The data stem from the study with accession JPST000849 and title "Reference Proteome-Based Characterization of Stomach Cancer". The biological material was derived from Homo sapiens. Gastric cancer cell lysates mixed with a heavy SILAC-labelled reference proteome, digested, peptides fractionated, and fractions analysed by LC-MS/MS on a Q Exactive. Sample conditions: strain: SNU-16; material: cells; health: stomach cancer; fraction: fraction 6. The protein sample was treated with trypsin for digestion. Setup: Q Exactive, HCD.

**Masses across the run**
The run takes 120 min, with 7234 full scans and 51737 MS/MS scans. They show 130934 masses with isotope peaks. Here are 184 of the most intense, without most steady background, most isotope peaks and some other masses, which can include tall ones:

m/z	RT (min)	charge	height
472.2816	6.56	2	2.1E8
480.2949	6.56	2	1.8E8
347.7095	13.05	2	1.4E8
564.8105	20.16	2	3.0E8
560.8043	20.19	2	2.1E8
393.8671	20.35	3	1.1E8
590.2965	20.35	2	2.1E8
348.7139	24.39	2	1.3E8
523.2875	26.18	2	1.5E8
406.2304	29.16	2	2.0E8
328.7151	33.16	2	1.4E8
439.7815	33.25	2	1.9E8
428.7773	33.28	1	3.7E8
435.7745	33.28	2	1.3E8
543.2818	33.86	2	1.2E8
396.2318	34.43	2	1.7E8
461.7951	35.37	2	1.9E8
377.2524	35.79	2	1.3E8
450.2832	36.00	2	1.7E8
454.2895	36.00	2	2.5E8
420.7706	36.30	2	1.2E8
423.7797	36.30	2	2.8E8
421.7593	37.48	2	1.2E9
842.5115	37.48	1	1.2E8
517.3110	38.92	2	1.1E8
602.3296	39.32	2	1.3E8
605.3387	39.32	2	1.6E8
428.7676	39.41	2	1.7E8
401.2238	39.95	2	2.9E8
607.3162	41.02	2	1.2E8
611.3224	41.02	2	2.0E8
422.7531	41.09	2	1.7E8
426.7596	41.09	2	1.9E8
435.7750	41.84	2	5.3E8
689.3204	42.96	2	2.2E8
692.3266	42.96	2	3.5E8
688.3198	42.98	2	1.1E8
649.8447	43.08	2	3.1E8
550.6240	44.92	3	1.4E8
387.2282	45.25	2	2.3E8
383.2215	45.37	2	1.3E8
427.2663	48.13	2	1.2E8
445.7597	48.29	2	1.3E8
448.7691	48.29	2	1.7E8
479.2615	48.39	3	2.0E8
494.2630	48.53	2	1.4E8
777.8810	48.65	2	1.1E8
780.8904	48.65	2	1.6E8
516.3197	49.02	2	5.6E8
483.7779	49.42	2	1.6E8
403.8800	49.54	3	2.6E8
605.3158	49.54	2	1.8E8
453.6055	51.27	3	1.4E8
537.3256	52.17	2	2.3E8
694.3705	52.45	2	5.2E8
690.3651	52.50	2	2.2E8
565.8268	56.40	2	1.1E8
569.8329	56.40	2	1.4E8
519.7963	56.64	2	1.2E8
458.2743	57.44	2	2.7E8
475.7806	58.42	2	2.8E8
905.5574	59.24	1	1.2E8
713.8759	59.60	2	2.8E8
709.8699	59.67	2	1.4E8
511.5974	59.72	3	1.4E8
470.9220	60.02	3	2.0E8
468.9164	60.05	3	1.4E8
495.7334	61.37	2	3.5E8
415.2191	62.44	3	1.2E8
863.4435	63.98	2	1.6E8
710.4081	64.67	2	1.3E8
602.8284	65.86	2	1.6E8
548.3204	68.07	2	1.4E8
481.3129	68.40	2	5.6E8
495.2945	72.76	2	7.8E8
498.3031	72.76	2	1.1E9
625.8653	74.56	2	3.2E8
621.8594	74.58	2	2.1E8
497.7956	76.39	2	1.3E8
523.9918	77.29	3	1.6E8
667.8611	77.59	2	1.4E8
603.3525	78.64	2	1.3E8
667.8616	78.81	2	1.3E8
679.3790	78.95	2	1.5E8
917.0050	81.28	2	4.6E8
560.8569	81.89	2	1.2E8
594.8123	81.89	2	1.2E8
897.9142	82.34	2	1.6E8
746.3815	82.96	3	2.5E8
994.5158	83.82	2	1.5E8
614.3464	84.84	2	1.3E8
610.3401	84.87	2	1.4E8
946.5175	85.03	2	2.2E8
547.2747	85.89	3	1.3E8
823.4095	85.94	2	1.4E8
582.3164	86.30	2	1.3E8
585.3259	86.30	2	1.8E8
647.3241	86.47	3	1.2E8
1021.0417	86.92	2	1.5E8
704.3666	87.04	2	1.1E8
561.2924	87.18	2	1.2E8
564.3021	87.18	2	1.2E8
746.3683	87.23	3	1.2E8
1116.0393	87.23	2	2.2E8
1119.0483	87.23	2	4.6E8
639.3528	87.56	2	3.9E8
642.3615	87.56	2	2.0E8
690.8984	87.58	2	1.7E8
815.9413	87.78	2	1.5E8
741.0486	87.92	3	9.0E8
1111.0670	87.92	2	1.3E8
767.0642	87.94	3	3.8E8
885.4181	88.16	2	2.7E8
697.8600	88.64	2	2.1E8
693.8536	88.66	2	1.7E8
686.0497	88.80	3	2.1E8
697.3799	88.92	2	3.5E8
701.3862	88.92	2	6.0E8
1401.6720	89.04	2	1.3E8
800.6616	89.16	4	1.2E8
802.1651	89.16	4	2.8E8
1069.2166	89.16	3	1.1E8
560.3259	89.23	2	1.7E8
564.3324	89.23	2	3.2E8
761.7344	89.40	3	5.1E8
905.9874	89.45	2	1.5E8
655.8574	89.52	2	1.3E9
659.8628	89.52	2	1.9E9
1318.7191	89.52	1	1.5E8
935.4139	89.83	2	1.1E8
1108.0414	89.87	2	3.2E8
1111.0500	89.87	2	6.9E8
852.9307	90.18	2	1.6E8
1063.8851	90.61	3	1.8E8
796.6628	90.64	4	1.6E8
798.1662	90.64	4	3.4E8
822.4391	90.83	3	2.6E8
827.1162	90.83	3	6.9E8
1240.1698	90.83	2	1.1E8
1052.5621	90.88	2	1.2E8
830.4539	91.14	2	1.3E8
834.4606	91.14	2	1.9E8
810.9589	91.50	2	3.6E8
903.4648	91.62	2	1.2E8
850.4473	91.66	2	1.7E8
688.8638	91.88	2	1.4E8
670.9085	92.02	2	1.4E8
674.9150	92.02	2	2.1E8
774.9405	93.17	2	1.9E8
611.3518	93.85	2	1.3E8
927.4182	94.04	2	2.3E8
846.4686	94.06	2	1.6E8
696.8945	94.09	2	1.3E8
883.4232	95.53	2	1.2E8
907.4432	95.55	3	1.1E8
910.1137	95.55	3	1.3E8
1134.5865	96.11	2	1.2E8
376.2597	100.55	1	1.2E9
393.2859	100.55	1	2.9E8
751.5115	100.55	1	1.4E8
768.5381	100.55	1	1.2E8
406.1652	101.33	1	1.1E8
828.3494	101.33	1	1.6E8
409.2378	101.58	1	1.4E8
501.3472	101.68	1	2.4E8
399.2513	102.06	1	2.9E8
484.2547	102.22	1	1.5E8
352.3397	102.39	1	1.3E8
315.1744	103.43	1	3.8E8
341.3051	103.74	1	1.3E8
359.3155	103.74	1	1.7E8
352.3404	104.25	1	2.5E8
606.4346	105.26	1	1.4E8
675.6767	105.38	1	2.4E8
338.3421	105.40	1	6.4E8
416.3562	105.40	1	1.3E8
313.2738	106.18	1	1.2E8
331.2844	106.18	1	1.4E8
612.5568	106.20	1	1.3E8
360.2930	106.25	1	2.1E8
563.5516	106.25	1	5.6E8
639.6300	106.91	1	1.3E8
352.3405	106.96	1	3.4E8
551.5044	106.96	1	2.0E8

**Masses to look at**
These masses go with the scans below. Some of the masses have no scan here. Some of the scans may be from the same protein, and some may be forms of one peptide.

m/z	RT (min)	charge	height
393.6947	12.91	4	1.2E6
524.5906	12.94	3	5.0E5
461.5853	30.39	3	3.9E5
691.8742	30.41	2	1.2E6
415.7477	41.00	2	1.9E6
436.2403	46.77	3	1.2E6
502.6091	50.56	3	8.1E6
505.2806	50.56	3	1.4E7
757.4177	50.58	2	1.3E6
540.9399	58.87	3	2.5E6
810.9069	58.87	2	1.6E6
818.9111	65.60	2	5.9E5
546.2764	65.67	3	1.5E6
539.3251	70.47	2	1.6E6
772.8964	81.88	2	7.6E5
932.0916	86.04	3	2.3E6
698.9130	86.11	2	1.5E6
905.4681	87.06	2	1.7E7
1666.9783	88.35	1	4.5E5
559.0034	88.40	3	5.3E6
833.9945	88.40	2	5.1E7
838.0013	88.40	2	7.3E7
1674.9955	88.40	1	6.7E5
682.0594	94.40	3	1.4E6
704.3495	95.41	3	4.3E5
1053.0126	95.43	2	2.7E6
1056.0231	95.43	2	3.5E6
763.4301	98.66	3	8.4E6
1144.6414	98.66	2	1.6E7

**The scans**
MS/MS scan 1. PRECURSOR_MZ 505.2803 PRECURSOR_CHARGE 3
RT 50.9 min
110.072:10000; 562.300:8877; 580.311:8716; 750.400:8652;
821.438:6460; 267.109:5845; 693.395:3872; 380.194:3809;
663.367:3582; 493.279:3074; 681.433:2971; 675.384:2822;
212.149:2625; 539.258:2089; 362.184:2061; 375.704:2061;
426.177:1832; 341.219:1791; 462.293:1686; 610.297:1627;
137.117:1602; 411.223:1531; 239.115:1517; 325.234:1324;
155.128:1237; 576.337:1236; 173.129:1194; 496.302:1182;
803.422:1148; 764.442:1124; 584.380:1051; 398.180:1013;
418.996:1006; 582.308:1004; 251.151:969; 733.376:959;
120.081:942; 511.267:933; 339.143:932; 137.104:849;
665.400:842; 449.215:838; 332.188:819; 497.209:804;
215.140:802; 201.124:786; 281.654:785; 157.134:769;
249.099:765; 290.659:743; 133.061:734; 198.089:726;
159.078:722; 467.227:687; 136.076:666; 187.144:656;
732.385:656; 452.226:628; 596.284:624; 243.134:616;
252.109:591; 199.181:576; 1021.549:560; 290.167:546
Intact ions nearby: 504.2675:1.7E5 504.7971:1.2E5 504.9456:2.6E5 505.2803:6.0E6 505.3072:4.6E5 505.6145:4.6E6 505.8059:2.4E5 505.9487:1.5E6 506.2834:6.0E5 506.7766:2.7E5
Top hit: HELLSLASSNHLGK[+8.0142]
Chance of being right: 0.99
Close rivals: none
From: Eukaryotic translation initiation factor 3 subunit H (EIF3H, O15372)
Marked peaks: imm. H at 110.072, y1-H2O at 137.117, y1 at 155.128, internal AS at 159.078, internal LS-CO at 173.129, internal LS at 201.124, y2 at 212.149, internal EL-CO at 215.140, a2 at 239.115, internal EL at 243.134, b2-H2O at 249.099, internal HL at 251.151, internal NH at 252.109, b2 at 267.109, b5-H2O 2+ at 281.654, b5 2+ at 290.659, y3 at 325.234, y6 2+ at 332.188, internal SNH at 339.143, b3-H2O at 362.184, y7 2+ at 375.704, b3 at 380.194, y8 2+ at 411.223, internal SSNH at 426.177, internal SNHL at 452.226, y4 at 462.293, b4 at 493.279, b5-H2O at 562.300, y5 at 576.337, b5 at 580.311, y6 at 663.367, a6 at 665.400, b6-H2O at 675.384, b6 at 693.395, y7-H2O at 732.385, y7-NH3 at 733.376, y7 at 750.400, y8-H2O at 803.422, y8 at 821.438, y10 at 1021.549

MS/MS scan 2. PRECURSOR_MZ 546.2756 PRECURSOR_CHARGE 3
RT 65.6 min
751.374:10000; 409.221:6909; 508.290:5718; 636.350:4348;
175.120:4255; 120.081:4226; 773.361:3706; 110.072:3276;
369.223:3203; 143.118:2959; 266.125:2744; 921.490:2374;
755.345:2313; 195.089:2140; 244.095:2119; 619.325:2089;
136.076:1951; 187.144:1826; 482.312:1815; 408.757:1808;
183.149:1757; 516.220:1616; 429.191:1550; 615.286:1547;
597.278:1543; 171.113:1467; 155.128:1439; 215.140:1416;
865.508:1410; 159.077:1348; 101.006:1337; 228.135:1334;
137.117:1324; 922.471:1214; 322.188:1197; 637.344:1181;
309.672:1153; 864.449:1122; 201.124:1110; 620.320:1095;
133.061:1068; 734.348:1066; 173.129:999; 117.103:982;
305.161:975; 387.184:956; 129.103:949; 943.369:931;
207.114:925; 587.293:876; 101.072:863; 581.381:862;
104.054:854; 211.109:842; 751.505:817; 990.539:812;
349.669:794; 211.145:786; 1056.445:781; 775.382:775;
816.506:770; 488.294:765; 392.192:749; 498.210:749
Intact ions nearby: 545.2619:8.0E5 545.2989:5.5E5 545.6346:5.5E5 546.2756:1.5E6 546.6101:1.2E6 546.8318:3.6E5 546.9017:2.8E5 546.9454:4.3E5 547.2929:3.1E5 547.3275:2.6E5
Top hit: GHAYSVTGIDQVSFR
Chance of being right: 0.99
Close rivals: none
From: Calpain-9 (CAPN9, O14815)
Marked peaks: imm. Q at 101.072, imm. H at 110.072, imm. F at 120.081, imm. Y at 136.076, internal GI-CO at 143.118, internal TG at 159.077, internal GI at 171.113, internal VT-CO at 173.129, y1 at 175.120, b2 at 195.089, internal VT at 201.124, internal QV at 228.135, internal DQ at 244.095, b3 at 266.125, y2-NH3 at 305.161, y5-H2O 2+ at 309.672, y2 at 322.188, b7-H2O 2+ at 349.669, b8 2+ at 387.184, y3-NH3 at 392.192, y3 at 409.221, b4 at 429.191, b5-H2O at 498.210, y4 at 508.290, b5 at 516.220, a6 at 587.293, b6-H2O at 597.278, b6 at 615.286, y5-NH3 at 619.325, y5 at 636.350, y6-NH3 at 734.348, y6 at 751.374, b8-H2O at 755.345, b8 at 773.361, y8 at 921.490

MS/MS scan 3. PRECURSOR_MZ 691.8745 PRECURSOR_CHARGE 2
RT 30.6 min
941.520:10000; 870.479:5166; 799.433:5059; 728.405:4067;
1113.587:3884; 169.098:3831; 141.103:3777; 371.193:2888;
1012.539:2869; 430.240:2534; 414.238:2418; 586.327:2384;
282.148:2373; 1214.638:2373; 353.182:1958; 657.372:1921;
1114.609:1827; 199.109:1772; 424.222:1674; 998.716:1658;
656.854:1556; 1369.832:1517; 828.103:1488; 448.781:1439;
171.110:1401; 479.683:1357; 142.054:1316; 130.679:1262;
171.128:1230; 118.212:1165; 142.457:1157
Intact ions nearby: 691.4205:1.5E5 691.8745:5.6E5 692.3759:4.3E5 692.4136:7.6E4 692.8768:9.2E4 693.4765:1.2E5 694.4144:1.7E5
Top hit: APTTAAAAAAGVSSTK[+8.0142]
Chance of being right: 0.99
Close rivals: none
From: Melanoma-associated antigen B2 (MAGEB2, O15479)
Marked peaks: a2 at 141.103, b2 at 169.098, internal PT at 199.109, b4-H2O at 353.182, b4 at 371.193, b5-H2O at 424.222, y4 at 430.240, y6 at 586.327, y7 at 657.372, y8 at 728.405, y9 at 799.433, y10 at 870.479, y11 at 941.520, y12 at 1012.539, y13 at 1113.587, y14 at 1214.638

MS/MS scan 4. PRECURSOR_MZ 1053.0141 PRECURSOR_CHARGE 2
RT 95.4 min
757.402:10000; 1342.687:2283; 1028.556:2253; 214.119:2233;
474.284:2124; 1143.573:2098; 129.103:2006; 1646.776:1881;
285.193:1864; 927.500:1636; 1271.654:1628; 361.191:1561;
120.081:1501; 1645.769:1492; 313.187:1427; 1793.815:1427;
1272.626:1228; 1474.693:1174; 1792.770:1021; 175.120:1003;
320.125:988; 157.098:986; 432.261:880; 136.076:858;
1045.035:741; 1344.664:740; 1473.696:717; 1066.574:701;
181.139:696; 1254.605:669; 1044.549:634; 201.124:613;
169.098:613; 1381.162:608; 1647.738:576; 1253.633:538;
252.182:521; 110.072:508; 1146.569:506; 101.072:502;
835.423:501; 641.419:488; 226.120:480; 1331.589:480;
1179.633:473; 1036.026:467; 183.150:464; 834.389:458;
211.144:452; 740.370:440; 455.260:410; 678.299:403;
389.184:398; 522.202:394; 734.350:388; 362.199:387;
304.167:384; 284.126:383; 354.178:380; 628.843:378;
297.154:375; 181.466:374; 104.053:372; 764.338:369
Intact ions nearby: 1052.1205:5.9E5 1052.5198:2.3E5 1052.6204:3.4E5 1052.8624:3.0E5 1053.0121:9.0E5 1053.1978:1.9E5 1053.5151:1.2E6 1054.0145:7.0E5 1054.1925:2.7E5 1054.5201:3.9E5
Top hit: GVGVFGDMAQDTGIPADIWR
Chance of being right: 0.99
Close rivals: none
From: Methionine--tRNA ligase, cytoplasmic (MARS1, P56192)
Marked peaks: imm. Q at 101.072, imm. M at 104.053, imm. F at 120.081, a2 at 129.103, b2 at 157.098, internal PA at 169.098, y1 at 175.120, internal IP-CO at 183.150, internal IP at 211.144, b3 at 214.119, internal PAD at 284.126, a4 at 285.193, internal GVF at 304.167, b4 at 313.187, internal FGD at 320.125, internal GVFG at 361.191, y3 at 474.284, y6-NH3 at 740.370, y6 at 757.402, b9 at 834.389, y8 at 927.500, y9 at 1028.556, y10 at 1143.573, y11-H2O at 1253.633, y11-NH3 at 1254.605, y11 at 1271.654, b14-NH3 at 1331.589, y12 at 1342.687, y13 at 1473.696, y13 13C at 1474.693, y15 at 1645.769, y15 13C at 1646.776

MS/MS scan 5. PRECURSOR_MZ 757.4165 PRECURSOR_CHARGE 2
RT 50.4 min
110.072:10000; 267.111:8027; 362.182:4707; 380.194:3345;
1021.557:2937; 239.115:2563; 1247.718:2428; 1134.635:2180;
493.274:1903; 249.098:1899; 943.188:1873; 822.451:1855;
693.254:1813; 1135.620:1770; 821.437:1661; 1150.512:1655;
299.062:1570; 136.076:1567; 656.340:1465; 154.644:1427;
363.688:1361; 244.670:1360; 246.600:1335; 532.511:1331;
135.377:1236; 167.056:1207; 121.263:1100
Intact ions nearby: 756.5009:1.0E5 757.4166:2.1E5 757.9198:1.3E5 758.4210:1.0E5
The same neutral mass as scan 1, in a different charge state. Shared peaks include that scan's b2, b3, b4, y8 and y10.
Top hit: HELLSLASSNHLGK[+8.0142]
Chance of being right: 0.85
Close rivals: other - 0.15
From: Eukaryotic translation initiation factor 3 subunit H (EIF3H, O15372)
Marked peaks: imm. H at 110.072, a2 at 239.115, b2-H2O at 249.098, b2 at 267.111, b3-H2O at 362.182, b3 at 380.194, b4 at 493.274, y8 at 821.437, y10 at 1021.557, y11 at 1134.635, y12 at 1247.718

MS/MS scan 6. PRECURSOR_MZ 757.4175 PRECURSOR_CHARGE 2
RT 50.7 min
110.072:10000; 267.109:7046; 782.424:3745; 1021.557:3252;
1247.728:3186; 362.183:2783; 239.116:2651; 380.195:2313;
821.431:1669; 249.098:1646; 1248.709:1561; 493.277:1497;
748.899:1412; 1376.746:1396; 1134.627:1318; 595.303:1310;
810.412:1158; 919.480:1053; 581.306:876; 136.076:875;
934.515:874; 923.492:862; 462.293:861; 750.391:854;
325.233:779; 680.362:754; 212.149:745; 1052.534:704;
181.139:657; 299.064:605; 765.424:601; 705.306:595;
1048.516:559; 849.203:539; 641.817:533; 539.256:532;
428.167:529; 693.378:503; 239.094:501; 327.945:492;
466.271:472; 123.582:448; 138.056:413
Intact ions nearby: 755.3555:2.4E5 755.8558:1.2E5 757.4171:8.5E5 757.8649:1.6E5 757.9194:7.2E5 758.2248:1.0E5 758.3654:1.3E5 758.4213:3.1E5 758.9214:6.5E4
The same neutral mass as scan 1, in a different charge state and at about the same time. The peaks in common include scan 1's b3, b4, y2, y3, y4, y7, y8 and y10.
Top hit: HELLSLASSNHLGK[+8.0142]
Chance of being right: 0.99
Close rivals: none
From: Eukaryotic translation initiation factor 3 subunit H (EIF3H, O15372)
Marked peaks: imm. H at 110.072, y2 at 212.149, a2 at 239.116, b2-H2O at 249.098, b2 at 267.109, y3 at 325.233, b3-H2O at 362.183, b3 at 380.195, y4 at 462.293, b4 at 493.277, b11 2+ at 595.303, b13 2+ at 680.362, precursor-NH3 2+ at 748.899, y7 at 750.391, y8 at 821.431, y9 at 934.515, y10 at 1021.557, b10 at 1052.534, y11 at 1134.627, y12 at 1247.728, y13 at 1376.746

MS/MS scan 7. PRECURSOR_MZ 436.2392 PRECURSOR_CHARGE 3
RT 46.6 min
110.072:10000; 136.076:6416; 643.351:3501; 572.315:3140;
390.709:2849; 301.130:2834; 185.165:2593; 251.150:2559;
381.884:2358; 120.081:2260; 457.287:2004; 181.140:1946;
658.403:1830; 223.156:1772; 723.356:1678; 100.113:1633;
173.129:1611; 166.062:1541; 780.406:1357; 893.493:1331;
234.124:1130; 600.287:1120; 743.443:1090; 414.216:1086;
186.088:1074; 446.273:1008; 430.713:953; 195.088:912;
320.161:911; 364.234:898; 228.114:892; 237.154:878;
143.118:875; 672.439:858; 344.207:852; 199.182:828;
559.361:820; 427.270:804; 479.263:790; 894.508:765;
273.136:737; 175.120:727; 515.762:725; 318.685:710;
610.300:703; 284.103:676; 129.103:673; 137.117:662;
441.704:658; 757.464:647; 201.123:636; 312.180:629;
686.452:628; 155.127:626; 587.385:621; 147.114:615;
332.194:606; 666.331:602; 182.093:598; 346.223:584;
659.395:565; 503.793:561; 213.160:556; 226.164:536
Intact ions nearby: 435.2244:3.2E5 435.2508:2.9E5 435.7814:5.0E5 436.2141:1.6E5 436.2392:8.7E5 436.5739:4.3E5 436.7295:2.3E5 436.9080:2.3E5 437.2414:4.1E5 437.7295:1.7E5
Top hit: YHIIHADIYR[+6.0201]
Chance of being right: 0.99
Close rivals: none
From: Methionine--tRNA ligase, cytoplasmic (MARS1, P56192)
Marked peaks: imm. H at 110.072, imm. Y at 136.076, y1 at 181.140, internal HI-CO at 223.156, internal HI at 251.150, a2 at 273.136, b2 at 301.130, y2 at 344.207, internal HII at 364.234, y9 3+ at 381.884, y6 2+ at 390.709, b3 at 414.216, y3 at 457.287, y8 2+ at 503.793, y4 at 572.315, y5 at 643.351, y6 at 780.406, y7 at 893.493

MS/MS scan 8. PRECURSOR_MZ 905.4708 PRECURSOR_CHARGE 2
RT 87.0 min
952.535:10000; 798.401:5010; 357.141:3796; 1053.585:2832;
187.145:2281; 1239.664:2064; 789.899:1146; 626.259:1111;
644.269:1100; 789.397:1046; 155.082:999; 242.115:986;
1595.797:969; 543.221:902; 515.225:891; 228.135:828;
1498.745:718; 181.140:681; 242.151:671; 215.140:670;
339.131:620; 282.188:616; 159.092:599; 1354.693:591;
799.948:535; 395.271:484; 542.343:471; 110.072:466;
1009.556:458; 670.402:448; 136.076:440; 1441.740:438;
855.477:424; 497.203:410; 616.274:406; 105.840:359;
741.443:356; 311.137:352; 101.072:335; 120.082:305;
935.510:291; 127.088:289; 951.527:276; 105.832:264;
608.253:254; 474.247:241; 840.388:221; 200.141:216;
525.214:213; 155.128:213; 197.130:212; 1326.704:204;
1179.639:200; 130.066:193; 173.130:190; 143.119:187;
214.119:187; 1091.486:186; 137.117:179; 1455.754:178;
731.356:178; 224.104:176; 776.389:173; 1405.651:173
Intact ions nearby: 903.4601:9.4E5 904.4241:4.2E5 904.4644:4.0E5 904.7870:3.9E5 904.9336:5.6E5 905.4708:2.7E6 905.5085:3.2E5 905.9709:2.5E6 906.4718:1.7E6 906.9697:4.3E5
Top hit: TLPGSDWTPNAQFITR[+6.0201]
Chance of being right: 0.99
Close rivals: none
From: Methionine--tRNA ligase, cytoplasmic (MARS1, P56192)
Marked peaks: imm. Q at 101.072, imm. F at 120.082, internal PG-CO at 127.088, internal PG at 155.082, imm. W at 159.092, y1 at 181.140, a2 at 187.145, b2-H2O at 197.130, b2 at 215.140, internal PGS-H2O at 224.104, internal PGS at 242.115, y2 at 282.188, internal PGSD at 357.141, y3 at 395.271, y4 at 542.343, internal PGSDW at 543.221, internal PGSDWT at 644.269, y5 at 670.402, y6 at 741.443, y14-H2O 2+ at 789.397, y14-H2O 2+ 13C at 789.899, y14 2+ at 798.401, b8-H2O at 840.388, y7 at 855.477, y8-NH3 at 935.510, y8 at 952.535, y9 at 1053.585, y10 at 1239.664, y11 at 1354.693, y13 at 1498.745, y14 at 1595.797

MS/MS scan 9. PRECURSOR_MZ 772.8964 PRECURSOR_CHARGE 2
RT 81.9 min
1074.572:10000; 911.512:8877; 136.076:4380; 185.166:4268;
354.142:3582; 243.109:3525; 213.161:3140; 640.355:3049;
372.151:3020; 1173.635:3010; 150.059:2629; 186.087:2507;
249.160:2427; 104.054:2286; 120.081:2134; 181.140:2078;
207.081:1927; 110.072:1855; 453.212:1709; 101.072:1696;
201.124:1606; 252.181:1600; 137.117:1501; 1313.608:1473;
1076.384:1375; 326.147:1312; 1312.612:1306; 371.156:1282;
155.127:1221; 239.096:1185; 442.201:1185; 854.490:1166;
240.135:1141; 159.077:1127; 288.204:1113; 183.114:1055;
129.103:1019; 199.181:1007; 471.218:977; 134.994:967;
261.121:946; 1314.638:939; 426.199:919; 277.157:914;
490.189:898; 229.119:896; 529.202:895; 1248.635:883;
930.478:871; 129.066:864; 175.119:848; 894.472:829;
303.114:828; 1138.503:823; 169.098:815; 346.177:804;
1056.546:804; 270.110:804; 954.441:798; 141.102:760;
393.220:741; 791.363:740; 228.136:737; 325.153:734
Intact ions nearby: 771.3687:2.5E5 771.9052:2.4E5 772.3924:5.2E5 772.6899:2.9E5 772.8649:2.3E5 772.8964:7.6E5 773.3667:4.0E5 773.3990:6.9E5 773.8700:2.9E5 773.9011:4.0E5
Top hit: EGGQVYGTLGGMLTR[+6.0201]
Chance of being right: 0.90
Close rivals: none
From: Proteasome subunit beta type-9 (PSMB9, P28065)
Marked peaks: imm. Q at 101.072, imm. M at 104.054, imm. Y at 136.076, a2 at 159.077, y1 at 181.140, internal GQ at 186.087, internal QV at 228.136, internal GGQ at 243.109, b4-H2O at 354.142, b4 at 372.151, b5-H2O at 453.212, b5 at 471.218, y6 at 640.355, y8 at 854.490, y9-NH3 at 894.472, y9 at 911.512, y10-H2O at 1056.546, y10 at 1074.572, y11 at 1173.635

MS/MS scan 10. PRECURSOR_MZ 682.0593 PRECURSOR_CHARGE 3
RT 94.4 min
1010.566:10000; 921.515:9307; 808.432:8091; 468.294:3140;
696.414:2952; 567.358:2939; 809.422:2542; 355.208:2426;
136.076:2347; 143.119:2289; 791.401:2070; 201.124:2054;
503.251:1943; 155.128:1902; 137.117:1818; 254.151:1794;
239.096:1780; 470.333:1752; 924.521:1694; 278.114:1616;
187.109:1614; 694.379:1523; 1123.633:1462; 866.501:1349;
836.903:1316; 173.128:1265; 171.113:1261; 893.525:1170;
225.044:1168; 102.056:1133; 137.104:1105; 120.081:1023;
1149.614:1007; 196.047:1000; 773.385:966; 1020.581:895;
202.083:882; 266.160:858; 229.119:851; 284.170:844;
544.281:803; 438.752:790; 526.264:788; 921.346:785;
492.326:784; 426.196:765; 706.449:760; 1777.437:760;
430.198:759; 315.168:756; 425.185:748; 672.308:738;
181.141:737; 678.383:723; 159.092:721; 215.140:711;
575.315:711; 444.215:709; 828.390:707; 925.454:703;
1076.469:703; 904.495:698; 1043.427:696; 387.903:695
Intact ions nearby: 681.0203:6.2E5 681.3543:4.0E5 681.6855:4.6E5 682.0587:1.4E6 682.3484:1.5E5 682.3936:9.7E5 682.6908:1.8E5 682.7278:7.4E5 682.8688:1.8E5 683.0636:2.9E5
Top hit: K[+8.0142]LELSDNIISGGLEVLAEK[+8.0142]
Chance of being right: 0.99
Close rivals: none
From: Acidic leucine-rich nuclear phosphoprotein 32 family member E (ANP32E, Q9BTT0)
Marked peaks: imm. E at 102.056, y1-H2O at 137.117, internal GL-CO at 143.119, y1 at 155.128, internal GL at 171.113, internal LS-CO at 173.128, internal LS at 201.124, internal SGG at 202.083, internal EV at 229.119, y2-H2O at 266.160, y2 at 284.170, internal ISGG at 315.168, y3 at 355.208, internal LSDN at 430.198, y4 at 468.294, b4 at 492.326, y5 at 567.358, y6-H2O at 678.383, b6 at 694.379, y6 at 696.414, b7-NH3 at 791.401, b7 at 808.432, y8 at 866.501, a8 at 893.525, b8-NH3 at 904.495, b8 at 921.515, y10 at 1010.566, y11 at 1123.633

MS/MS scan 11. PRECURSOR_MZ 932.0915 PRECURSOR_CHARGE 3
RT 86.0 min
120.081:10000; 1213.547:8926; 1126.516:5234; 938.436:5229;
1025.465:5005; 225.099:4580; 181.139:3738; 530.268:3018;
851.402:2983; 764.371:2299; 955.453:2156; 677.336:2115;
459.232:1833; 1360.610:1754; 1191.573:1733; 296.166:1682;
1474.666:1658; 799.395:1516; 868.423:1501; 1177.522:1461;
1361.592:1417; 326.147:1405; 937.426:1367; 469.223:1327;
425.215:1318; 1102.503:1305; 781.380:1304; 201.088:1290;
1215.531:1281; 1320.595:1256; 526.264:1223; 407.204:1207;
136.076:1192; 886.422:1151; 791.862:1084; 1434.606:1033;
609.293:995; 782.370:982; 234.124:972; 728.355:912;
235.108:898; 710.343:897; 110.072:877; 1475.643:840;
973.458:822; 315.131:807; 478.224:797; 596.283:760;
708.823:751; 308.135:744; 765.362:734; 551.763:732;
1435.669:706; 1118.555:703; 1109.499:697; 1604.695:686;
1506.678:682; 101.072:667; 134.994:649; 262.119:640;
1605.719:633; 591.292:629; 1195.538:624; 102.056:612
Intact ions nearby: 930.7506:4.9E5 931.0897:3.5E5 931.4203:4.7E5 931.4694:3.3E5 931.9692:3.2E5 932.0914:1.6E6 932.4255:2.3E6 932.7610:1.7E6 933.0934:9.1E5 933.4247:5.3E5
Top hit: SHTVTTTASSFAENFSTSSSSFAYDR[+6.0201]
Chance of being right: 0.99
Close rivals: none
From: CKLF-like MARVEL transmembrane domain-containing protein 8 (CMTM8, Q8IZV2)
Marked peaks: imm. E at 102.056, imm. H at 110.072, imm. F at 120.081, imm. Y at 136.076, y1 at 181.139, internal AE at 201.088, b2 at 225.099, internal NF-CO at 234.124, internal SF at 235.108, internal NF at 262.119, y2 at 296.166, b3-H2O at 308.135, internal AEN at 315.131, b3 at 326.147, b4-H2O at 407.204, b4 at 425.215, y3 at 459.232, b10-H2O 2+ at 478.224, b5 at 526.264, y4 at 530.268, b11-H2O 2+ at 551.763, b12 2+ at 596.283, b6-H2O at 609.293, y5 at 677.336, b14-H2O 2+ at 708.823, b7-H2O at 710.343, b7 at 728.355, y6 at 764.371, b8-H2O at 781.380, b8 at 799.395, y7 at 851.402, b9-H2O at 868.423, b9 at 886.422, y8 at 938.436, b10-H2O at 955.453, b10 at 973.458, y9 at 1025.465, y10-NH3 at 1109.499, y10 at 1126.516, b12 at 1191.573, y11-H2O at 1195.538, y11 at 1213.547, b13 at 1320.595, y12 at 1360.610, y13 at 1474.666

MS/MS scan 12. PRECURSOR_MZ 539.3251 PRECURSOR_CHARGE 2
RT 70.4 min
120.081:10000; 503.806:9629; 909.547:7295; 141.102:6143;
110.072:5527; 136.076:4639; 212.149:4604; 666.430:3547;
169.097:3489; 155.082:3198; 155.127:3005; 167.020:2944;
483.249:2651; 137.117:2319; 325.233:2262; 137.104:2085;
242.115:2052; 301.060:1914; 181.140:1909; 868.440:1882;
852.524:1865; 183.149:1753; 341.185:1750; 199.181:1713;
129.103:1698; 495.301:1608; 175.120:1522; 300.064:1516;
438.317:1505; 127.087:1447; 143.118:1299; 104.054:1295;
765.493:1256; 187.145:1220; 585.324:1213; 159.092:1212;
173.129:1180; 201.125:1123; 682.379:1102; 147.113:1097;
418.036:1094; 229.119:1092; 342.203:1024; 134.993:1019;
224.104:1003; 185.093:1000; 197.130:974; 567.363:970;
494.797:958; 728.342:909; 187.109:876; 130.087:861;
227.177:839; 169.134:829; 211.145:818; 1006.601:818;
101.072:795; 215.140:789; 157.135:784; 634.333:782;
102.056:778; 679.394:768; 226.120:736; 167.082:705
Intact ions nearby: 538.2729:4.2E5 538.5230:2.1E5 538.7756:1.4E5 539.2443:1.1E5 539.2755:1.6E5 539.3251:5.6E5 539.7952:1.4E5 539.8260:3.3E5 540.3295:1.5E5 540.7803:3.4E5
Top hit: APGSVVELLGK[+8.0142]
Chance of being right: 0.99
Close rivals: none
From: Phenylalanine--tRNA ligase, mitochondrial (FARS2, O95363)
Marked peaks: imm. E at 102.056, y1-H2O at 137.117, a2 at 141.102, y1 at 155.127, b2 at 169.097, y2 at 212.149, internal PGS-H2O at 224.104, b3 at 226.120, internal PGS at 242.115, y3 at 325.233, internal PGSV at 341.185, internal VEL at 342.203, y4 at 438.317, y10-H2O 2+ at 494.797, y10 2+ at 503.806, y5 at 567.363, y6 at 666.430, y7 at 765.493, y8 at 852.524, y9 at 909.547, y10 at 1006.601

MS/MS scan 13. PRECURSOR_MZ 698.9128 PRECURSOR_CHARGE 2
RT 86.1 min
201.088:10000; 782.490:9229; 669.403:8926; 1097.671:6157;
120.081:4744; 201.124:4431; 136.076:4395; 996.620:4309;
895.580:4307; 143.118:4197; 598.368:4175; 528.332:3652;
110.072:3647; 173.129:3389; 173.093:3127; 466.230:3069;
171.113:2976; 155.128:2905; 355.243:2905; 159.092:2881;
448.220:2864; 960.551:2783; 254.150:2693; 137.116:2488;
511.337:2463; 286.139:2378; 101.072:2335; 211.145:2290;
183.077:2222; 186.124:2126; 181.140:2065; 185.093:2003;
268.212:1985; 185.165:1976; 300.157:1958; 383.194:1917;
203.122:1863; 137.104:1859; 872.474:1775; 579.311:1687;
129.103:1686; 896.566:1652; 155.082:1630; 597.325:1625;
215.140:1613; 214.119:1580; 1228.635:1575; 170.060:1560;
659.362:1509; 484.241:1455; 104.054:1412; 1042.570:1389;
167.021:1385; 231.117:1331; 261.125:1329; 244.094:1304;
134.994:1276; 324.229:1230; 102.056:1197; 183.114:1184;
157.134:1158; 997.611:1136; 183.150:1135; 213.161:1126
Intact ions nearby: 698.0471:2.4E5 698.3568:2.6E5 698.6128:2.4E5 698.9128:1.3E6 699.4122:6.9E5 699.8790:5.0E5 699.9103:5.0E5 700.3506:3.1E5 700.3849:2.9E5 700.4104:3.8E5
Top hit: EAVTTLIASGVSIK[+8.0142]
Chance of being right: 0.99
Close rivals: none
From: Calcium-transporting ATPase type 2C member 1 (ATP2C1, P98194)
Marked peaks: a1 at 102.056, y1-H2O at 137.116, internal AV-CO at 143.118, y1 at 155.128, internal AV at 171.113, a2 at 173.093, internal VT-CO at 173.129, b2-H2O at 183.077, internal VT-H2O at 183.114, b2 at 201.088, internal VT at 201.124, internal TL at 215.140, y2 at 268.212, b3 at 300.157, y3 at 355.243, b4-H2O at 383.194, b5-H2O at 484.241, y5 at 511.337, b6-H2O at 597.325, y6 at 598.368, y7 at 669.403, y8 at 782.490, y9 at 895.580, y10 at 996.620, y11 at 1097.671

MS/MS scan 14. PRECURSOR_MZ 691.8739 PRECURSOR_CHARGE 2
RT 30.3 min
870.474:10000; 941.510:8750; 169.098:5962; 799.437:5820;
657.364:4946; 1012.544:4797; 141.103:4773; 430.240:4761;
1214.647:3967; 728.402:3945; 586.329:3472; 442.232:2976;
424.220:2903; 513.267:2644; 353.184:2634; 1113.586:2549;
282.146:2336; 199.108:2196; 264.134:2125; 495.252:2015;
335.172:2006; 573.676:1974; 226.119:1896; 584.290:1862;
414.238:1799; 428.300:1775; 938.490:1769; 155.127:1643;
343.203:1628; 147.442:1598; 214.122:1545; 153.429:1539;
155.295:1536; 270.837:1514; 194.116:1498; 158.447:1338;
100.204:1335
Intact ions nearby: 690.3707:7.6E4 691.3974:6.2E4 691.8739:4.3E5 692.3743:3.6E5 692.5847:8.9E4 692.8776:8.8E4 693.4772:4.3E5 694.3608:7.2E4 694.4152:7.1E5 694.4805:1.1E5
The same precursor as scan 3 and at about the same time. Shared peaks include that scan's y7, y8, y9, y10, y11, y12, y13 and y14.
Top hit: APTTAAAAAAGVSSTK[+8.0142]
Chance of being right: 0.99
Close rivals: none
From: Melanoma-associated antigen B2 (MAGEB2, O15479)
Marked peaks: a2 at 141.103, y1 at 155.127, b2 at 169.098, internal PT at 199.108, y3 at 343.203, b4-H2O at 353.184, b5-H2O at 424.220, y4 at 430.240, b5 at 442.232, b6-H2O at 495.252, b6 at 513.267, y6 at 586.329, y7 at 657.364, y8 at 728.402, y9 at 799.437, y10 at 870.474, y11 at 941.510, y12 at 1012.544, y13 at 1113.586, y14 at 1214.647

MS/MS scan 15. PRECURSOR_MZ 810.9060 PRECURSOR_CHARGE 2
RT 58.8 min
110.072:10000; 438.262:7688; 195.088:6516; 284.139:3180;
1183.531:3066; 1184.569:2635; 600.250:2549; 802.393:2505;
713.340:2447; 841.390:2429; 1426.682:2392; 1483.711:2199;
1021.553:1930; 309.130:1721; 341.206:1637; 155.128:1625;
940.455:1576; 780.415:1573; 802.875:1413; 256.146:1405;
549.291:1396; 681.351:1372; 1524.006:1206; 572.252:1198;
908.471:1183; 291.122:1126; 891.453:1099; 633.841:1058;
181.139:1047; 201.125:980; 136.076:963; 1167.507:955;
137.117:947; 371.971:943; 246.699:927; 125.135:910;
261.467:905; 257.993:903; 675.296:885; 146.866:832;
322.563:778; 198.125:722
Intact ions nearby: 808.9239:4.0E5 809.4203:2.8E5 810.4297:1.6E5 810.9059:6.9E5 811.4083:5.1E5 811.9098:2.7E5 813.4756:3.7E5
Top hit: HGNQYIQVNEPWK[+8.0142]
Chance of being right: 0.99
Close rivals: none
From: Methionine--tRNA ligase, cytoplasmic (MARS1, P56192)
Marked peaks: imm. H at 110.072, imm. Y at 136.076, y1-H2O at 137.117, y1 at 155.128, b2 at 195.088, internal PW-CO at 256.146, internal PW at 284.139, b3-H2O at 291.122, b3 at 309.130, y2 at 341.206, y3 at 438.262, y4-H2O at 549.291, b5 at 600.250, y5 at 681.351, b6 at 713.340, y6 at 780.415, precursor-NH3 2+ at 802.393, b7 at 841.390, y7-NH3 at 891.453, y7 at 908.471, b8 at 940.455, y8 at 1021.553, b10 at 1183.531

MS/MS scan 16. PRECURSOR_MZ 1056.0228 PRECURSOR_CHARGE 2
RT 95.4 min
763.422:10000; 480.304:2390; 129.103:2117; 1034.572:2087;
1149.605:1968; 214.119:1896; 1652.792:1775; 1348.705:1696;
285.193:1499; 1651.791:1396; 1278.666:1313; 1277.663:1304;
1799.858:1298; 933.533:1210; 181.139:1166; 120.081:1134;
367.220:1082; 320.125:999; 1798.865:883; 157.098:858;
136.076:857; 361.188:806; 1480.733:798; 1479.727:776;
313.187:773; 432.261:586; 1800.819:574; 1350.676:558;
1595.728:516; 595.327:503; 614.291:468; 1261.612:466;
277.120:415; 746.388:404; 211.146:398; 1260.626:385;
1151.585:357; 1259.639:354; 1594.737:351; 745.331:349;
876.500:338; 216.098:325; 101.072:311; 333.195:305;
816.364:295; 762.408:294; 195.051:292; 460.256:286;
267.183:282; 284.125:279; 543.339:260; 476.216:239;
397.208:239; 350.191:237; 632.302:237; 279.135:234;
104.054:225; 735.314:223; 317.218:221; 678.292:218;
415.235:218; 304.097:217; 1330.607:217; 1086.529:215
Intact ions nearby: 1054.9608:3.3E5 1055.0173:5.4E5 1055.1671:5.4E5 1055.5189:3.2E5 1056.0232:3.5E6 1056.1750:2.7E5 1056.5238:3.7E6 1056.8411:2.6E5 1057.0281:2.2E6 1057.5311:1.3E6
Compared with scan 4, the neutral mass is about 6.02 Da heavier. The peaks in common include scan 4's b2, b3 and b4. Moved by the same mass: that scan's y1 to 181.139, y3 to 480.304, y6 to 763.422, y8 to 933.533, y9 to 1034.572.
Top hit: GVGVFGDMAQDTGIPADIWR[+6.0201]
Chance of being right: 0.99
Close rivals: none
From: Methionine--tRNA ligase, cytoplasmic (MARS1, P56192)
Marked peaks: imm. Q at 101.072, imm. M at 104.054, imm. F at 120.081, a2 at 129.103, b2 at 157.098, y1 at 181.139, internal IP at 211.146, b3 at 214.119, internal PAD at 284.125, a4 at 285.193, internal GDM at 304.097, b4 at 313.187, internal FGD at 320.125, y2-NH3 at 350.191, internal GVFG at 361.188, y2 at 367.220, internal IPAD at 397.208, a5 at 432.261, b5 at 460.256, y3 at 480.304, y4 at 595.327, b7-H2O at 614.291, b7 at 632.302, b8-H2O at 745.331, y6-NH3 at 746.388, y6 at 763.422, b9-H2O at 816.364, y7 at 876.500, y8 at 933.533, y9 at 1034.572, y10 at 1149.605, y11-H2O at 1259.639, y11-NH3 at 1260.626, y11 at 1277.663, y11 13C at 1278.666, b14-H2O at 1330.607, y12 at 1348.705, y13 at 1479.727, y13 13C at 1480.733, y15 at 1651.791, y15 13C at 1652.792, y16 at 1798.865, y16 13C at 1799.858

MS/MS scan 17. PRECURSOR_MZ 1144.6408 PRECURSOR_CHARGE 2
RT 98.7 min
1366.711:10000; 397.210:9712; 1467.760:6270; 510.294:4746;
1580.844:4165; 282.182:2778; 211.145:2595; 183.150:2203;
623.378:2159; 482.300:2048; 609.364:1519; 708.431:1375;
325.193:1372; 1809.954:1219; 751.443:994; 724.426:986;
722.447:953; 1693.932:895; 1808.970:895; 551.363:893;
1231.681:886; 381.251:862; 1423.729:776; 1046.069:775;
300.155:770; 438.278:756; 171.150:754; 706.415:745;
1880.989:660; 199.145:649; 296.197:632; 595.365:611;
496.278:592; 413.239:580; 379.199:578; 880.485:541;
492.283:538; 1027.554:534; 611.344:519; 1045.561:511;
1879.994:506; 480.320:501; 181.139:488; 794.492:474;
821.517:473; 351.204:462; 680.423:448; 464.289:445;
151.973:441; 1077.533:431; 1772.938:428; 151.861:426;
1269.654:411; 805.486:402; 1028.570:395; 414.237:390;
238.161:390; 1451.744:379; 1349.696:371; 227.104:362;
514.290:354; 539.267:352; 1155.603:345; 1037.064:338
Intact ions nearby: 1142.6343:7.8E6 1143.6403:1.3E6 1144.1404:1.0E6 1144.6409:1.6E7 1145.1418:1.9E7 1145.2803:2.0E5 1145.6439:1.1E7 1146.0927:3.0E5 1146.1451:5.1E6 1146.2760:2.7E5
Top hit: VVPLADIITPNQFEAELLSGR[+6.0201]
Chance of being right: 0.99
Close rivals: none
From: Pyridoxal kinase (PDXK, O00764)
Marked peaks: a2 at 171.150, y1 at 181.139, internal PL-CO at 183.150, b2 at 199.145, internal PL at 211.145, y2 at 238.161, internal PLA at 282.182, b3 at 296.197, internal LAD at 300.155, y3 at 325.193, internal VPLA at 381.251, internal PLAD at 397.210, internal LADI at 413.239, y4 at 438.278, b5 at 480.320, internal PLADI at 510.294, y5 at 551.363, internal PLADII at 623.378, b7 at 708.431, y7 at 751.443, b8 at 821.517, y8 at 880.485, y9 at 1027.554, y19-NH3 2+ at 1037.064, y19 2+ at 1045.561, y19 2+ 13C at 1046.069, y11 at 1269.654, y12-NH3 at 1349.696, y12 at 1366.711, y13 at 1467.760, y14 at 1580.844, y15 at 1693.932, y16 at 1808.970, y17 at 1879.994, y17 13C at 1880.989

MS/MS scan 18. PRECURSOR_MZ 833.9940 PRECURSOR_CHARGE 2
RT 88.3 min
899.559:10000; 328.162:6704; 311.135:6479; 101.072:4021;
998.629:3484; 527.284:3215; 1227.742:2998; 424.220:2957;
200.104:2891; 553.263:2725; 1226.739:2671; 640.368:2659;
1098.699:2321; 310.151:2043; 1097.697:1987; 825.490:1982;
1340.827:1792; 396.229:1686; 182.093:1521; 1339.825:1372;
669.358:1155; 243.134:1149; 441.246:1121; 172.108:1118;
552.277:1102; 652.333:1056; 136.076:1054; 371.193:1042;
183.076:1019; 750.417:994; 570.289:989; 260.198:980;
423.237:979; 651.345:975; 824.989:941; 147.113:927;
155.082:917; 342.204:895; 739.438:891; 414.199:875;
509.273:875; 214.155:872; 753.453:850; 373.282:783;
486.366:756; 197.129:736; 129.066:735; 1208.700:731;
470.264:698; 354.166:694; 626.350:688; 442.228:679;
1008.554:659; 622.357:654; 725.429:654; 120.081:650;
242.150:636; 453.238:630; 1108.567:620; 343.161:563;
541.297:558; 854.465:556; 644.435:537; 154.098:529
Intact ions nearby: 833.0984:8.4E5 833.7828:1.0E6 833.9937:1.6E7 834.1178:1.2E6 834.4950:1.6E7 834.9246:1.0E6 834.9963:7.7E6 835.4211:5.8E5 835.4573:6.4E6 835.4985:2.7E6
Top hit: QAQIEVVPSASALIIK
Chance of being right: 0.99
Close rivals: none
From: Large ribosomal subunit protein uL11 (RPL12, P30050)
Marked peaks: a1 at 101.072, y1 at 147.113, a2 at 172.108, b2-H2O at 182.093, b2-NH3 at 183.076, internal VP at 197.129, b2 at 200.104, internal QI-CO at 214.155, internal QI at 242.150, internal IE at 243.134, y2 at 260.198, b3-H2O at 310.151, b3-NH3 at 311.135, b3 at 328.162, internal IEV at 342.204, internal PSAS at 343.161, internal QIE at 371.193, y3 at 373.282, internal PSASA at 414.199, b4-H2O at 423.237, b4-NH3 at 424.220, b4 at 441.246, internal AQIE at 442.228, internal QIEV at 470.264, y4 at 486.366, internal PSASAL at 527.284, b5-H2O at 552.277, b5-NH3 at 553.263, b5 at 570.289, y6 at 644.435, b6-H2O at 651.345, b6-NH3 at 652.333, b6 at 669.358, b7-H2O at 750.417, precursor-H2O 2+ at 824.989, y9 at 899.559, y10 at 998.629, y11 at 1097.697, y11 13C at 1098.699, y12 at 1226.739, y12 13C at 1227.742, y13 at 1339.825, y13 13C at 1340.827

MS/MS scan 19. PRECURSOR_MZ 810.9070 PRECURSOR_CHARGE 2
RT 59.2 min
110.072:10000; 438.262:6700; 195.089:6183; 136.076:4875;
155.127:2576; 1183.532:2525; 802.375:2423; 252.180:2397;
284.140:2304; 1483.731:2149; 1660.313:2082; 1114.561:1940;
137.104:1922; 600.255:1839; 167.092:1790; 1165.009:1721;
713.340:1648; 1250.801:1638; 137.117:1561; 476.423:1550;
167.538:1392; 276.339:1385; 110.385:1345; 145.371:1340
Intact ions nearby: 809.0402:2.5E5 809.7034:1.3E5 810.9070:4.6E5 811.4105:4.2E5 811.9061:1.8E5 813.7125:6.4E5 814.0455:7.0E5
Same precursor as scan 15 and at about the same time. The peaks in common include that scan's b2, b5, b6, y1 and y3.
Top hit: HGNQYIQVNEPWK[+8.0142]
Chance of being right: 0.99
Close rivals: none
From: Methionine--tRNA ligase, cytoplasmic (MARS1, P56192)
Marked peaks: imm. H at 110.072, imm. Y at 136.076, y1-H2O at 137.117, y1 at 155.127, a2 at 167.092, b2 at 195.089, internal PW at 284.140, y3 at 438.262, b5 at 600.255, b6 at 713.340

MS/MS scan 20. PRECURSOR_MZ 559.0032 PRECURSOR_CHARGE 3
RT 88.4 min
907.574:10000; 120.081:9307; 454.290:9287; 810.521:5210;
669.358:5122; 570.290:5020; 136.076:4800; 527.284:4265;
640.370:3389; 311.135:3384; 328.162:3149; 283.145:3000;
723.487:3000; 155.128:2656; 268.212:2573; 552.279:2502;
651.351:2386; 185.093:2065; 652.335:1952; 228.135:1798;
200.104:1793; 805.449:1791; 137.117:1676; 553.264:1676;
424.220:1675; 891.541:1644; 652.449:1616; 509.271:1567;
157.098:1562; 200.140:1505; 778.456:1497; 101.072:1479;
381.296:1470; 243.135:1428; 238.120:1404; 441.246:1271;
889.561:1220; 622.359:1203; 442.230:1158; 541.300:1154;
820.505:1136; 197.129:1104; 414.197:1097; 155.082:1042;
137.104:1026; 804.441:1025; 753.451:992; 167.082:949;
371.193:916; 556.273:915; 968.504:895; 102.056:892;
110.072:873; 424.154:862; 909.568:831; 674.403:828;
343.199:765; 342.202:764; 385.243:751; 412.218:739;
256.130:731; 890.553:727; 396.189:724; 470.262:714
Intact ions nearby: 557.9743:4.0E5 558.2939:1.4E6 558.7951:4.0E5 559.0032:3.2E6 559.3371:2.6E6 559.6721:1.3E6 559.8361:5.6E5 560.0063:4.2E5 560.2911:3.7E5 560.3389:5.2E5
Compared with scan 18, this peptide measures about 8.01 Da heavier. Shared peaks include that scan's b2, b3, b4, b5 and b6. Shifted by that mass: that scan's y1 to 155.128, y2 to 268.212, y3 to 381.296, y6 to 652.449, y9 to 907.574.
Top hit: QAQIEVVPSASALIIK[+8.0142]
Chance of being right: 0.99
Close rivals: none
From: Large ribosomal subunit protein uL11 (RPL12, P30050)
Marked peaks: a1 at 101.072, imm. E at 102.056, y1-H2O at 137.117, y1 at 155.128, internal PS-CO at 157.098, internal PS-H2O at 167.082, internal PS at 185.093, internal VP at 197.129, b2 at 200.104, internal PSA-H2O at 238.120, internal IE at 243.135, internal PSA at 256.130, y2 at 268.212, b3-NH3 at 311.135, b3 at 328.162, internal IEV at 342.202, internal ASAL at 343.199, internal QIE at 371.193, y3 at 381.296, internal SALI at 385.243, internal PSASA at 414.197, b4-NH3 at 424.220, b4 at 441.246, internal AQIE at 442.230, y9 2+ at 454.290, internal QIEV at 470.262, internal PSASAL at 527.284, b5-H2O at 552.279, b5-NH3 at 553.264, b5 at 570.290, b6-H2O at 651.351, b6-NH3 at 652.335, y6 at 652.449, b6 at 669.358, y7 at 723.487, y8 at 810.521, y9-H2O at 889.561, y9-NH3 at 890.553, y9 at 907.574

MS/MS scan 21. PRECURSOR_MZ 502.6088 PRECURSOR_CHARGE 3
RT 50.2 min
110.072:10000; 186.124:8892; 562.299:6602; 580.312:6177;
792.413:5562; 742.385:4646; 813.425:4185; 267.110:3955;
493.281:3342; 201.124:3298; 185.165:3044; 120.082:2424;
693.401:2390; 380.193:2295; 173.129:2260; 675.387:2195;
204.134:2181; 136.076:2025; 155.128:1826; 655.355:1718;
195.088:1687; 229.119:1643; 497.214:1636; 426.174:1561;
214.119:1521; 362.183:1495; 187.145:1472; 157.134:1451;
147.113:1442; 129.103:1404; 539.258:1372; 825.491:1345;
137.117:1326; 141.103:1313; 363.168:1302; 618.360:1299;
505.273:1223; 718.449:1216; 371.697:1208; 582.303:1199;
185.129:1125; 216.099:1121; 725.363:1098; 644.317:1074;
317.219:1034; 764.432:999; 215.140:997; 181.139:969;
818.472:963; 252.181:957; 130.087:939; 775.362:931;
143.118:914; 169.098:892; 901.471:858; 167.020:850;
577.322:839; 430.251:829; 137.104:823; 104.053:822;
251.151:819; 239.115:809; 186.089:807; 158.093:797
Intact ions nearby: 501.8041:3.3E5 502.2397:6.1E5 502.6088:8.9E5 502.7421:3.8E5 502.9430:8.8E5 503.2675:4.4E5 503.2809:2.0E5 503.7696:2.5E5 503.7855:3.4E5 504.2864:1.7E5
Compared with scan 5, this peptide measures about 8.01 Da lighter. Shared peaks include that scan's b2, b3 and b4. Moved by the same mass: that scan's y8 to 813.425.
Top hit: HELLSLASSNHLGK
Chance of being right: 0.99
Close rivals: none
From: Eukaryotic translation initiation factor 3 subunit H (EIF3H, O15372)
Marked peaks: imm. H at 110.072, y1-H2O at 129.103, y1-NH3 at 130.087, y1 at 147.113, internal LA-CO at 157.134, internal LS-CO at 173.129, internal LA at 185.129, y2-H2O at 186.124, internal LS at 201.124, y2 at 204.134, a2 at 239.115, internal HL at 251.151, b2 at 267.110, y3 at 317.219, b3-H2O at 362.183, y7 2+ at 371.697, b3 at 380.193, internal SSNH at 426.174, b4 at 493.281, b5-H2O at 562.299, b5 at 580.312, y6 at 655.355, b6-H2O at 675.387, b6 at 693.401, y7-NH3 at 725.363, y7 at 742.385, b7 at 764.432, y8 at 813.425

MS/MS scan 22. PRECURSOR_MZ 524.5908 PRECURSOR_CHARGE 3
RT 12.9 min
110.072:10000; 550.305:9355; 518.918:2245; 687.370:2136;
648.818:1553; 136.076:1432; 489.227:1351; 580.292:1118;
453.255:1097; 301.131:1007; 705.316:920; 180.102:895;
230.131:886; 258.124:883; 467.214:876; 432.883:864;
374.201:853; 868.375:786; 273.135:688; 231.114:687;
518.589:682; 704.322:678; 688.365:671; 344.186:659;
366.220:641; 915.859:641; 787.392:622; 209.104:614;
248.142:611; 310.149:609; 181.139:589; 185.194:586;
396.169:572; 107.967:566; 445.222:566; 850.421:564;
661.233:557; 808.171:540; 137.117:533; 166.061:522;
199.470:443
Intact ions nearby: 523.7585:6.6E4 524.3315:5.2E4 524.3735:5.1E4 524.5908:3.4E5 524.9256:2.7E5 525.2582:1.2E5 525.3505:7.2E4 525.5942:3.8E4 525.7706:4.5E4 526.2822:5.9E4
Top hit: QFHATHYHPSNAR[+6.0201]
Chance of being right: 0.99
Close rivals: none
From: Presequence protease, mitochondrial (PITRM1, Q5JRX3)
Marked peaks: imm. H at 110.072, imm. Y at 136.076, y1 at 181.139, internal HA at 209.104, a2 at 248.142, b2-H2O at 258.124, internal HY-CO at 273.135, internal HY at 301.131, internal HAT at 310.149, y6 2+ at 344.186, y3 at 366.220, b3-NH3 at 396.169, y11 3+ at 432.883, y4 at 453.255, precursor-H2O 3+ at 518.589, precursor-NH3 3+ at 518.918, y5 at 550.305, y10 2+ at 580.292, y11 2+ at 648.818, y6 at 687.370, b6-H2O at 704.322, b6-NH3 at 705.316, y7 at 850.421, b7-NH3 at 868.375

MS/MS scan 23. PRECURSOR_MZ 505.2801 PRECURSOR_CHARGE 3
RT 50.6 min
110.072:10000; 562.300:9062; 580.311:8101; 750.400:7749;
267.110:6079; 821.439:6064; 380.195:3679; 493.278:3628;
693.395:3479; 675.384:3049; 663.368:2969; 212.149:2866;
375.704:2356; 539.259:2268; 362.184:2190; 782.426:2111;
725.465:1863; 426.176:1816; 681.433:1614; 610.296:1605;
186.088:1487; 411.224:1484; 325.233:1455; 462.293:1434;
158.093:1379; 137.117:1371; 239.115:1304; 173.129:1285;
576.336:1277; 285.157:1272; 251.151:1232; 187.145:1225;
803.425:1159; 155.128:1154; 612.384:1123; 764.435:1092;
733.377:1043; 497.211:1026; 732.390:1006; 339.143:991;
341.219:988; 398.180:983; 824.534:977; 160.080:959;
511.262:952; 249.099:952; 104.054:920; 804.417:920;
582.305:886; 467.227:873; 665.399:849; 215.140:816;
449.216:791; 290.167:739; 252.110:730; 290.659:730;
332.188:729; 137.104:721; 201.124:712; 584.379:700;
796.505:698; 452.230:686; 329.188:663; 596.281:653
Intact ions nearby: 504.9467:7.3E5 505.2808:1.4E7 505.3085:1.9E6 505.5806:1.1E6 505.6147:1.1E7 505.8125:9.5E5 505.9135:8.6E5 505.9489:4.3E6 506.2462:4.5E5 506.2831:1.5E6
Same neutral mass as scan 5, in a different charge state and at about the same time. Shared peaks include that scan's b2, b3, b4 and y8.
Top hit: HELLSLASSNHLGK[+8.0142]
Chance of being right: 0.99
Close rivals: none
From: Eukaryotic translation initiation factor 3 subunit H (EIF3H, O15372)
Marked peaks: imm. H at 110.072, y1-H2O at 137.117, y1 at 155.128, internal LS-CO at 173.129, internal LS at 201.124, y2 at 212.149, a2 at 239.115, b2-H2O at 249.099, internal HL at 251.151, internal NH at 252.110, b2 at 267.110, b5 2+ at 290.659, y3 at 325.233, y6 2+ at 332.188, internal SNH at 339.143, b3-H2O at 362.184, y7 2+ at 375.704, b3 at 380.195, y8 2+ at 411.224, internal SSNH at 426.176, y4 at 462.293, b4 at 493.278, b5-H2O at 562.300, y5 at 576.336, b5 at 580.311, y6 at 663.368, a6 at 665.399, b6-H2O at 675.384, b6 at 693.395, y7-H2O at 732.390, y7-NH3 at 733.377, y7 at 750.400, b7 at 764.435, y8-H2O at 803.425, y8-NH3 at 804.417, y8 at 821.439

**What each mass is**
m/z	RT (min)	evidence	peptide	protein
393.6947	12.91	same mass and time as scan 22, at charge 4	QFHATHYHPSNAR[+6.0201]	PITRM1
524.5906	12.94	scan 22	QFHATHYHPSNAR[+6.0201]	PITRM1
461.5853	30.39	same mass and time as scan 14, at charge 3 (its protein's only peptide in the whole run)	APTTAAAAAAGVSSTK[+8.0142]	MAGEB2 (rests on one peptide)
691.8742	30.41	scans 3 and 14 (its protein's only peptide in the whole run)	APTTAAAAAAGVSSTK[+8.0142]	MAGEB2 (rests on one peptide)
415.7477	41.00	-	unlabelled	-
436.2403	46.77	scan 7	YHIIHADIYR[+6.0201]	MARS1
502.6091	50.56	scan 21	HELLSLASSNHLGK	EIF3H
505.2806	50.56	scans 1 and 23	HELLSLASSNHLGK[+8.0142]	EIF3H
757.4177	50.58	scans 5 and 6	HELLSLASSNHLGK[+8.0142]	EIF3H
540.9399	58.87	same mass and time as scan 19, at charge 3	HGNQYIQVNEPWK[+8.0142]	MARS1
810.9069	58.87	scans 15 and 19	HGNQYIQVNEPWK[+8.0142]	MARS1
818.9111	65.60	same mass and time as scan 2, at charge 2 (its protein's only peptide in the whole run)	GHAYSVTGIDQVSFR	CAPN9 (rests on one peptide)
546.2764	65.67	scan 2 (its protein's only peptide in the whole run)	GHAYSVTGIDQVSFR	CAPN9 (rests on one peptide)
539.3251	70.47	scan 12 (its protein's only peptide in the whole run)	APGSVVELLGK[+8.0142]	FARS2 (rests on one peptide)
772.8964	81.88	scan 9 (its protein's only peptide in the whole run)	EGGQVYGTLGGMLTR[+6.0201]	PSMB9 (rests on one peptide)
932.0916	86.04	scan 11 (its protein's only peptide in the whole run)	SHTVTTTASSFAENFSTSSSSFAYDR[+6.0201]	CMTM8 (rests on one peptide)
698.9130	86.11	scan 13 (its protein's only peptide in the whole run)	EAVTTLIASGVSIK[+8.0142]	ATP2C1 (rests on one peptide)
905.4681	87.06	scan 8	TLPGSDWTPNAQFITR[+6.0201]	MARS1
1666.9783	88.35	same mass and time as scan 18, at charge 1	QAQIEVVPSASALIIK	RPL12
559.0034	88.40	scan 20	QAQIEVVPSASALIIK[+8.0142]	RPL12
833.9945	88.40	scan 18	QAQIEVVPSASALIIK	RPL12
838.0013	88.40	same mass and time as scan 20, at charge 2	QAQIEVVPSASALIIK[+8.0142]	RPL12
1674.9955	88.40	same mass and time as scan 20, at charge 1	QAQIEVVPSASALIIK[+8.0142]	RPL12
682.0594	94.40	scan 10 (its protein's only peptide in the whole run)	K[+8.0142]LELSDNIISGGLEVLAEK[+8.0142]	ANP32E (rests on one peptide)
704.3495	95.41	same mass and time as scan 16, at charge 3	GVGVFGDMAQDTGIPADIWR[+6.0201]	MARS1
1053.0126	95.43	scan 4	GVGVFGDMAQDTGIPADIWR	MARS1
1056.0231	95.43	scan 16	GVGVFGDMAQDTGIPADIWR[+6.0201]	MARS1
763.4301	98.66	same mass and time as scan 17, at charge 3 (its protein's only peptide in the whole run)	VVPLADIITPNQFEAELLSGR[+6.0201]	PDXK (rests on one peptide)
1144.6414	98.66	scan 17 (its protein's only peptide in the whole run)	VVPLADIITPNQFEAELLSGR[+6.0201]	PDXK (rests on one peptide)

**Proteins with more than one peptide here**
- Scans 4, 7, 8, 15, 16 and 19: 4 peptides of Methionine--tRNA ligase, cytoplasmic (MARS1, P56192). These scans cover residues 336-345, 468-483, 599-618 and 714-726 of its 900 residues.